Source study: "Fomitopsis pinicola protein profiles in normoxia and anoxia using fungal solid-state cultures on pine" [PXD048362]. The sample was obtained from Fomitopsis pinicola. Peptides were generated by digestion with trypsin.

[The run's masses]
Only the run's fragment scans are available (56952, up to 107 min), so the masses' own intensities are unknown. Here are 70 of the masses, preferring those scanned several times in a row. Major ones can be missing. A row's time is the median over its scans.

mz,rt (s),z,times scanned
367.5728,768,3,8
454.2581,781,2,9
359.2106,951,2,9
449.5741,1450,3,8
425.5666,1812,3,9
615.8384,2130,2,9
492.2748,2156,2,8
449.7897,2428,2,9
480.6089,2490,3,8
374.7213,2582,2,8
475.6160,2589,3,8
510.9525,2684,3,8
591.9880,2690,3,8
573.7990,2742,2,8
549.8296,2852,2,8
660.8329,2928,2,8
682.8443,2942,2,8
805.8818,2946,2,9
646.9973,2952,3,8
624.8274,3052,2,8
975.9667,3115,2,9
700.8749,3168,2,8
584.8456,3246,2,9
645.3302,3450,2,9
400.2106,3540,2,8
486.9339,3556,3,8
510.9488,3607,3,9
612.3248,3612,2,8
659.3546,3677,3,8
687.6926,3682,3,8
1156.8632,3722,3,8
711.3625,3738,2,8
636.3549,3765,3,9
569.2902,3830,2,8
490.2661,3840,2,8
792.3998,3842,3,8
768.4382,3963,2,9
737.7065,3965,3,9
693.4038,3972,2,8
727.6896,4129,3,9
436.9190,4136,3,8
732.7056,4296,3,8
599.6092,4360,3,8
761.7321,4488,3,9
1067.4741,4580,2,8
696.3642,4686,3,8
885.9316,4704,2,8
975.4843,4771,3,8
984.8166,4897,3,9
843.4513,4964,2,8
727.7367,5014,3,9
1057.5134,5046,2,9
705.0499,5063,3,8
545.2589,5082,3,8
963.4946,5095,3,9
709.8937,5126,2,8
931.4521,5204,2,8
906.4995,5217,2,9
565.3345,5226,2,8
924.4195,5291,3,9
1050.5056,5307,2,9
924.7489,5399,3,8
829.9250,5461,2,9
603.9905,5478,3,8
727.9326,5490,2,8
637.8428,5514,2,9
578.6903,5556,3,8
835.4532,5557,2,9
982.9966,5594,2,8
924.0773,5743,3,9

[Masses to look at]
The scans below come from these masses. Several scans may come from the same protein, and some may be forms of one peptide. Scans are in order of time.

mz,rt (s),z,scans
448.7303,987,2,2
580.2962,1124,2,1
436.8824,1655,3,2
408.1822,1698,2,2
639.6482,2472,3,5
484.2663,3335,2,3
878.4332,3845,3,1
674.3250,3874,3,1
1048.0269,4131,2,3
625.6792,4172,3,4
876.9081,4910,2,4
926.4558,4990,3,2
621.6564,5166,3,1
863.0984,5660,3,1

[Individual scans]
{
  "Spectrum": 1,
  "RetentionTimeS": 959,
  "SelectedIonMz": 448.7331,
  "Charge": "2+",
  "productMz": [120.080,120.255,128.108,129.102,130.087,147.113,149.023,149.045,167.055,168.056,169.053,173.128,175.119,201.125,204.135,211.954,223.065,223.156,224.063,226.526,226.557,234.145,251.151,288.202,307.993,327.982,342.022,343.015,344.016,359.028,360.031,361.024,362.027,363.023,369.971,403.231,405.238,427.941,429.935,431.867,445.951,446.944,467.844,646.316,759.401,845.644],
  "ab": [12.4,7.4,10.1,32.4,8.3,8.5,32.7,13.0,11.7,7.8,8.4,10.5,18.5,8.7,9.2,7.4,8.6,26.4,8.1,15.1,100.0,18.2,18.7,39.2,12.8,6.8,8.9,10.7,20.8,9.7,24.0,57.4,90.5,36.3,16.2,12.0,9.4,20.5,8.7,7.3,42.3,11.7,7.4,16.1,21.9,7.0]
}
Leading candidate: HLQDDLR [0.75]; alternatively something unlisted [0.25]
Ion assignments:
175.12 → y1
288.20 → y2
403.23 → y3
646.32 → y5
759.40 → y6
251.15 → b2
223.16 → a2

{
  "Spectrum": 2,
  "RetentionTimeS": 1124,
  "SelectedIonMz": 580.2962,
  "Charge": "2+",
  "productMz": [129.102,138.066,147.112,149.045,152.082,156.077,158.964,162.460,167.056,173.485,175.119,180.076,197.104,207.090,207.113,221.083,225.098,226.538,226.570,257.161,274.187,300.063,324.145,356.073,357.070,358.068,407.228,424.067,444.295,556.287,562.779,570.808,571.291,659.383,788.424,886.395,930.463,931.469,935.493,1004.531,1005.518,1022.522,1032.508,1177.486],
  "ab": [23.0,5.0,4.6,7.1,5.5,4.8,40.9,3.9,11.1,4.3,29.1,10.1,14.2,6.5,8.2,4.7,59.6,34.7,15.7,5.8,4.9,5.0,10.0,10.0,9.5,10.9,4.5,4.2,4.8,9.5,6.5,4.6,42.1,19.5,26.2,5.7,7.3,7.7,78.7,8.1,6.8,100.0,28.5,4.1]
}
Leading candidate: HSFENTAVVR [0.99]
Ion assignments:
175.12 → y1
274.19 → y2
444.30 → y4
659.38 → y6
788.42 → y7
935.49 → y8
1022.52 → y9
225.10 → b2
886.40 → b8
257.16 → y2-NH3
207.09 → b2-H2O
197.10 → a2
571.29 → parent-H2O++

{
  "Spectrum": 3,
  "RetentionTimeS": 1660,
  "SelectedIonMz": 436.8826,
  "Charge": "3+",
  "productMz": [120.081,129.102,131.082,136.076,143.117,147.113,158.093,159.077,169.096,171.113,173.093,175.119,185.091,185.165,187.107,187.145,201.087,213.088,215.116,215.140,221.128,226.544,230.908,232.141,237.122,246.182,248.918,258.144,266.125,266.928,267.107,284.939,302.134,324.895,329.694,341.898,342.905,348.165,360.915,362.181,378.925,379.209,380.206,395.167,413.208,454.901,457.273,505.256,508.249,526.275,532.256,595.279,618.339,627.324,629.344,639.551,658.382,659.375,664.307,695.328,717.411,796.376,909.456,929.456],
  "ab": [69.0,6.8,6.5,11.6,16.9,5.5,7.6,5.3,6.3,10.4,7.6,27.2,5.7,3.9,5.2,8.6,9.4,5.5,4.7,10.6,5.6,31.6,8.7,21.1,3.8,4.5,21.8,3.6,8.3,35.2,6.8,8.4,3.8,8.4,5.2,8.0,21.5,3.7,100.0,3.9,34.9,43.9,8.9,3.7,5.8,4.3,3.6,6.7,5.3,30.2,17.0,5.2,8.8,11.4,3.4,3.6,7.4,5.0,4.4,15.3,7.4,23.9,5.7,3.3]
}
Leading candidate: LEHQSSTFFGR [0.99]
Ion assignments:
175.12 → y1
232.14 → y2
379.21 → y3
526.28 → y4
627.32 → y5
929.46 → y8
508.25 → b4
595.28 → b5
158.09 → y1-NH3
215.12 → y2-NH3
362.18 → b3-H2O
664.31 → b6-H2O
215.14 → a2
395.17 → int. EHQ
120.08 → immonium F

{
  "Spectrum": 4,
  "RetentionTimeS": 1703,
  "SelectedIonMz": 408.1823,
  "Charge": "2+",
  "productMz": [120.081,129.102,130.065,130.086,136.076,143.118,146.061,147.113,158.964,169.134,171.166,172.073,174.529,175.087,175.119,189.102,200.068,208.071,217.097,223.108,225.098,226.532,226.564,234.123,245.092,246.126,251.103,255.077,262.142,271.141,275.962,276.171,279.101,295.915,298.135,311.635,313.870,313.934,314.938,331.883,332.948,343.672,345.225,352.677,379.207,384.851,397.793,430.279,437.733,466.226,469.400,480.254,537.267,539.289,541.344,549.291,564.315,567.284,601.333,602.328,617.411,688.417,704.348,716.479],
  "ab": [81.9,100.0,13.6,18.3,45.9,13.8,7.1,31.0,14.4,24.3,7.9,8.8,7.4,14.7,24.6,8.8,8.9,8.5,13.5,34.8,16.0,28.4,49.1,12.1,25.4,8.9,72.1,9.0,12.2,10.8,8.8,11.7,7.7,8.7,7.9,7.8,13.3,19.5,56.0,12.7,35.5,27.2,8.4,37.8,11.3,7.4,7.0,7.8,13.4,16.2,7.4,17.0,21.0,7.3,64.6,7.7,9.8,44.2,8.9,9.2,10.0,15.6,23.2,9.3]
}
Leading candidate: DYAGFDK [0.30]; alternatively something unlisted [0.70]
Ion assignments:
147.11 → y1
262.14 → y2
466.23 → y4
537.27 → y5
279.10 → b2
129.10 → y1-H2O
130.09 → y1-NH3
251.10 → a2
120.08 → immonium F
136.08 → immonium Y

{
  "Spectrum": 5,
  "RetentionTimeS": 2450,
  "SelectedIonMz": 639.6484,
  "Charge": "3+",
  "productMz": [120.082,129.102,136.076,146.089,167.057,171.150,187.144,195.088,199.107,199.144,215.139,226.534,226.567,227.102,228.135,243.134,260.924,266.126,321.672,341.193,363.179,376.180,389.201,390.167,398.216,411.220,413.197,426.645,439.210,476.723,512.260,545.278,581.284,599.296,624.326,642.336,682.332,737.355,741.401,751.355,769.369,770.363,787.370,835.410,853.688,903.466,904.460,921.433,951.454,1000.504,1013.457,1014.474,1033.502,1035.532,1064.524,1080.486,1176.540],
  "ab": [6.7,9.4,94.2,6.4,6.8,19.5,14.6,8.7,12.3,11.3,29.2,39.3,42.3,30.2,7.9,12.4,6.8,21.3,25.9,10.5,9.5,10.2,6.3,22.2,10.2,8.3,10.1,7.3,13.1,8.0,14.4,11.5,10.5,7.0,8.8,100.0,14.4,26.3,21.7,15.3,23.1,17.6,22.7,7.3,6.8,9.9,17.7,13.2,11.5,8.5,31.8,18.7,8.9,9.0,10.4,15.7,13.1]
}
Leading candidate: HQFVSTSPEYVPFGHGK [0.99]
Ion assignments:
341.19 → y3
398.22 → y4
545.28 → y5
642.34 → y6
321.67 → y6++
741.40 → y7
904.46 → y8
1033.50 → y9
266.13 → b2
413.20 → b3
512.26 → b4
599.30 → b5
787.37 → b7
1013.46 → b9
1176.54 → b10
129.10 → y1-H2O
581.28 → b5-H2O
682.33 → b6-H2O
769.37 → b7-H2O
751.36 → b13-H2O++
195.09 → int. GH
199.11 → int. PE-CO
227.10 → int. PE
390.17 → int. PEY
439.21 → int. PFGH
120.08 → immonium F
136.08 → immonium Y

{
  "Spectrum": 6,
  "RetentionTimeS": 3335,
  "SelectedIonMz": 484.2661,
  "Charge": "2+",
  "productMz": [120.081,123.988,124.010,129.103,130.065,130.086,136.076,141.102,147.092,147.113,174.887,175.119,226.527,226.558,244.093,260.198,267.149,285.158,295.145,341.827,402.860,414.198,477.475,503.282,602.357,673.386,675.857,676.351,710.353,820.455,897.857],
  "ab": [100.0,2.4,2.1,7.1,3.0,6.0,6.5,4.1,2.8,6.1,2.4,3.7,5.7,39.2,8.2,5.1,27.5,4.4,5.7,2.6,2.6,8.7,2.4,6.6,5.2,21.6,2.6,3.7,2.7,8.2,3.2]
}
Leading candidate: FFAVNELK [0.99]
Ion assignments:
147.11 → y1
260.20 → y2
503.28 → y4
602.36 → y5
673.39 → y6
820.46 → y7
295.15 → b2
129.10 → y1-H2O
130.09 → y1-NH3
267.15 → a2
244.09 → int. NE
285.16 → int. AVN
414.20 → int. AVNE
120.08 → immonium F

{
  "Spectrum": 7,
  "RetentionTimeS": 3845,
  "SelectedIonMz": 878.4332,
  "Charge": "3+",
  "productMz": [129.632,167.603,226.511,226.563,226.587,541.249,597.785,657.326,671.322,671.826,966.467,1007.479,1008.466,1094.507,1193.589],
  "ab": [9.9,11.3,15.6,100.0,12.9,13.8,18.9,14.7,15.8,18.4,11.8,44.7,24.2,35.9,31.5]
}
Leading candidate: DGQALKHDTDLFVVSPYETNVER [0.90]
Ion assignments:
1007.48 → y8
1094.51 → y9
1193.59 → y10
966.47 → b9
541.25 → b10++
597.79 → b11++
671.32 → b12++
671.83 → b12++ isotope

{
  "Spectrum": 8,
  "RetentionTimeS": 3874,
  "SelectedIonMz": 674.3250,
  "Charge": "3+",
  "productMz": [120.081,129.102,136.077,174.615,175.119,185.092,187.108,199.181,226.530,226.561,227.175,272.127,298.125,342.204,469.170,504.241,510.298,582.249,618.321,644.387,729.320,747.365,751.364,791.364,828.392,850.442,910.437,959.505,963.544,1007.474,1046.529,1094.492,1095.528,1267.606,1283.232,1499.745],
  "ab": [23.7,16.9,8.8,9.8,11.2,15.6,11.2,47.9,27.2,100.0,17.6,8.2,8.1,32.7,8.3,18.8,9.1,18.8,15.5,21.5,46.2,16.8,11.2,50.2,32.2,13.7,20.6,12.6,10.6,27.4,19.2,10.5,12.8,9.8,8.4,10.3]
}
Leading candidate: HDTDLFVVSPYETNVER [0.99]
Ion assignments:
175.12 → y1
618.32 → y5
747.37 → y6
910.44 → y7
1007.47 → y8
504.24 → y8++
1094.49 → y9
469.17 → b4
582.25 → b5
729.32 → b6
828.39 → b7
120.08 → immonium F
136.08 → immonium Y

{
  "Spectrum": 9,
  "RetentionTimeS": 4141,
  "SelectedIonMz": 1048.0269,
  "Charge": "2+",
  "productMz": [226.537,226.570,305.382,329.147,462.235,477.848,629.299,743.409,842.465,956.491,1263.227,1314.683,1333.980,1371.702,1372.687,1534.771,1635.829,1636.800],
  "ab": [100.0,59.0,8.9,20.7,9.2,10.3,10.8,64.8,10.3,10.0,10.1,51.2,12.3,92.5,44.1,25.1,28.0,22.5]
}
Leading candidate: SGTTITYGPFNNVPVTAEAR [0.90]
Ion assignments:
743.41 → y7
842.47 → y8
1314.68 → y12
1371.70 → y13
1534.77 → y14
1635.83 → y15
329.15 → b4-H2O

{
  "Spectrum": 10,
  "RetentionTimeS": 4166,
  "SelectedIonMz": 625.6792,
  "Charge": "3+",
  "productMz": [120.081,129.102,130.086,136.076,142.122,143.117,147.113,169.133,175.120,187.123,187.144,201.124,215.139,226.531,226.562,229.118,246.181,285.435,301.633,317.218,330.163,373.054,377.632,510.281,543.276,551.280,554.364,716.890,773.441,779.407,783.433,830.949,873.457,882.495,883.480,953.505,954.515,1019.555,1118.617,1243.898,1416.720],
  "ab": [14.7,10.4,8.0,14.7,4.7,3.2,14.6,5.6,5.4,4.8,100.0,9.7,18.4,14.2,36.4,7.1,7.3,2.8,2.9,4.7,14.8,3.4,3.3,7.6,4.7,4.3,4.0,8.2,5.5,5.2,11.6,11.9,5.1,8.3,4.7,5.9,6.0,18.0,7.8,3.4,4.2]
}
Leading candidate: TIDLGGSLVHVTTTYAVK [0.99]
Ion assignments:
147.11 → y1
246.18 → y2
317.22 → y3
783.43 → y7
882.50 → y8
1019.56 → y9
510.28 → y9++
1118.62 → y10
716.89 → y14++
773.44 → y15++
830.95 → y16++
215.14 → b2
330.16 → b3
129.10 → y1-H2O
130.09 → y1-NH3
187.14 → a2
201.12 → int. SL
229.12 → int. ID
136.08 → immonium Y

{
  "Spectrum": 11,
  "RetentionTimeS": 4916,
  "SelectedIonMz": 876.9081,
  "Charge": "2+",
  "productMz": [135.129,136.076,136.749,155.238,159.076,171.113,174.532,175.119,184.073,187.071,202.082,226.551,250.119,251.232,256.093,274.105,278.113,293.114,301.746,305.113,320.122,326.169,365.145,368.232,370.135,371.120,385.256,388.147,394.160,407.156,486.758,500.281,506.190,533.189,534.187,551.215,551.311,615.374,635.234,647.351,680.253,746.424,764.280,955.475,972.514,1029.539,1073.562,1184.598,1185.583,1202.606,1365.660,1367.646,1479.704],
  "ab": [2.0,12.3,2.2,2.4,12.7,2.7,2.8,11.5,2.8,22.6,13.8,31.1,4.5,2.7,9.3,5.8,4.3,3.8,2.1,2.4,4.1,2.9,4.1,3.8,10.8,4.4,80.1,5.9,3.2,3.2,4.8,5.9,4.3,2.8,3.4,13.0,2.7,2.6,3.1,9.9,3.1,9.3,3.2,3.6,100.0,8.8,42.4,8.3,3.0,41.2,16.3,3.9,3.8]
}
Leading candidate: DASNYETPEVFDPLR [0.99]
Ion assignments:
175.12 → y1
385.26 → y3
500.28 → y4
647.35 → y5
746.42 → y6
972.51 → y8
486.76 → y8++
1073.56 → y9
1202.61 → y10
1365.66 → y11
1479.70 → y12
187.07 → b2
274.11 → b3
388.15 → b4
551.22 → b5
680.25 → b6
368.23 → y3-NH3
1184.60 → y10-H2O
1185.58 → y10-NH3
256.09 → b3-H2O
370.14 → b4-H2O
371.12 → b4-NH3
534.19 → b5-NH3
764.28 → b7-NH3
159.08 → a2
184.07 → int. SN-H2O
202.08 → int. SN
250.12 → int. NY-CO
278.11 → int. NY
293.11 → int. YE
326.17 → int. PEV
365.15 → int. SNY
394.16 → int. YET
407.16 → int. NYE
136.08 → immonium Y

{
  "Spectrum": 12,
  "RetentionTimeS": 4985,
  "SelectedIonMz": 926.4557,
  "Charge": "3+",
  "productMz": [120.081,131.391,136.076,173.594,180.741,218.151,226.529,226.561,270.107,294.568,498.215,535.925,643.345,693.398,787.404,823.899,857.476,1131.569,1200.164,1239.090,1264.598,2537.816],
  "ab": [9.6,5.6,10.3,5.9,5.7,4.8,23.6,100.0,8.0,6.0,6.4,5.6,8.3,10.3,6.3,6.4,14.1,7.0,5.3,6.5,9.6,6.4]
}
Leading candidate: LPSPNAISYSTPDGLDEYTLDNPVAK [0.60]; alternatively something unlisted [0.40]
Ion assignments:
218.15 → y2
643.35 → y6
857.48 → y8
1264.60 → y11
823.90 → y15++
693.40 → b7
1131.57 → b11
136.08 → immonium Y

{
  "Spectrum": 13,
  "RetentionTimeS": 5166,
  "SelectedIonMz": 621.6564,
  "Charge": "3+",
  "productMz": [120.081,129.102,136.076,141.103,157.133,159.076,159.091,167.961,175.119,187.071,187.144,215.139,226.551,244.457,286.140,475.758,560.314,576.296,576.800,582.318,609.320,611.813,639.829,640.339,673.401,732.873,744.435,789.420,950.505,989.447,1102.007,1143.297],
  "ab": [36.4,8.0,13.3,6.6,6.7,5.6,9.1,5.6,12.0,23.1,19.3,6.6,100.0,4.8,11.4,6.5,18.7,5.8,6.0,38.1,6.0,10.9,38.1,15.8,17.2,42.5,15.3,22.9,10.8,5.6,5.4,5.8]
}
Leading candidate: EGVLWDGRPAEFFALR [0.90]
Ion assignments:
175.12 → y1
950.51 → y8
475.76 → y8++
582.32 → y10++
639.83 → y11++
732.87 → y12++
789.42 → y13++
187.07 → b2
286.14 → b3
159.08 → a2
120.08 → immonium F
159.09 → immonium W

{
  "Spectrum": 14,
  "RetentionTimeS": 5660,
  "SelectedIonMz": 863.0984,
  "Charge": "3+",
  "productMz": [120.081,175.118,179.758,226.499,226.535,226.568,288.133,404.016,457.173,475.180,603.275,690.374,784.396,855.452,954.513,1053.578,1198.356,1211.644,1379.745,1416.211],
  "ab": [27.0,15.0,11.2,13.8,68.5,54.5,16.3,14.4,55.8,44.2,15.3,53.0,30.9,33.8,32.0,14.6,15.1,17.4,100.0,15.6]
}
Leading candidate: (pyro)-QDFTLSDGTFIPAGTVVAGAATATHR [0.90]
Ion assignments:
175.12 → y1
784.40 → y8
855.45 → y9
954.51 → y10
1053.58 → y11
1211.64 → y13
1379.75 → y15
690.37 → y15++
475.18 → b4
457.17 → b4-H2O
120.08 → immonium F

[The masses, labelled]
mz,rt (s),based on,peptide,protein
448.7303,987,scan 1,HLQDDLR (uncertain),"Formin binding protein (S8DTJ1), if the peptide is right"
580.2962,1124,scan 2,HSFENTAVVR,Dolichyl-diphosphooligosaccharide--protein glycosyltransferase subunit 1 (S8FR41)
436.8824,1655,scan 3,LEHQSSTFFGR,Dolichyl-diphosphooligosaccharide--protein glycosyltransferase subunit 1 (S8FR41)
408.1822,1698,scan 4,DYAGFDK (only a guess),"Dolichyl-diphosphooligosaccharide--protein glycosyltransferase subunit 1 (S8FR41), if the peptide is right"
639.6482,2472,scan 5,HQFVSTSPEYVPFGHGK,Cytochrome P450 (S8F2E8)
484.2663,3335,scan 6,FFAVNELK,Cytochrome P450 (S8F2E8)
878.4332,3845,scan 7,DGQALKHDTDLFVVSPYETNVER,Dolichyl-diphosphooligosaccharide--protein glycosyltransferase subunit 1 (S8FR41)
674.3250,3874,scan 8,HDTDLFVVSPYETNVER,Dolichyl-diphosphooligosaccharide--protein glycosyltransferase subunit 1 (S8FR41)
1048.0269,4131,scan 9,SGTTITYGPFNNVPVTAEAR,Dolichyl-diphosphooligosaccharide--protein glycosyltransferase subunit 1 (S8FR41)
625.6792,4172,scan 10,TIDLGGSLVHVTTTYAVK,Dolichyl-diphosphooligosaccharide--protein glycosyltransferase subunit 1 (S8FR41)
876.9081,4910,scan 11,DASNYETPEVFDPLR,Cytochrome P450 (S8F2E8)
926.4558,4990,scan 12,LPSPNAISYSTPDGLDEYTLDNPVAK (uncertain),"Dolichyl-diphosphooligosaccharide--protein glycosyltransferase subunit 1 (S8FR41), if the peptide is right"
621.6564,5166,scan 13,EGVLWDGRPAEFFALR,Histone chaperone RTT106/FACT complex subunit SPT16-like middle domain-containing protein (S8DKW7)
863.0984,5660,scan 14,(pyro)-QDFTLSDGTFIPAGTVVAGAATATHR,Cytochrome P450 (S8F2E8)

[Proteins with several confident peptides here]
- Scans 2, 3, 7, 8, 9 and 10: 6 peptides of Dolichyl-diphosphooligosaccharide--protein glycosyltransferase subunit 1 (FOMPIDRAFT_1022267, S8FR41, Fomitopsis schrenkii). These scans cover residues 25-52, 140-162, 193-212 and 272-282 of its 482 residues. Scans 4 and 12 may belong here too.
- Scans 5, 6, 11 and 14: 4 peptides of Cytochrome P450 (FOMPIDRAFT_132141, S8F2E8, Fomitopsis schrenkii). These scans cover residues 368-408, 422-438 and 445-452 of its 499 residues.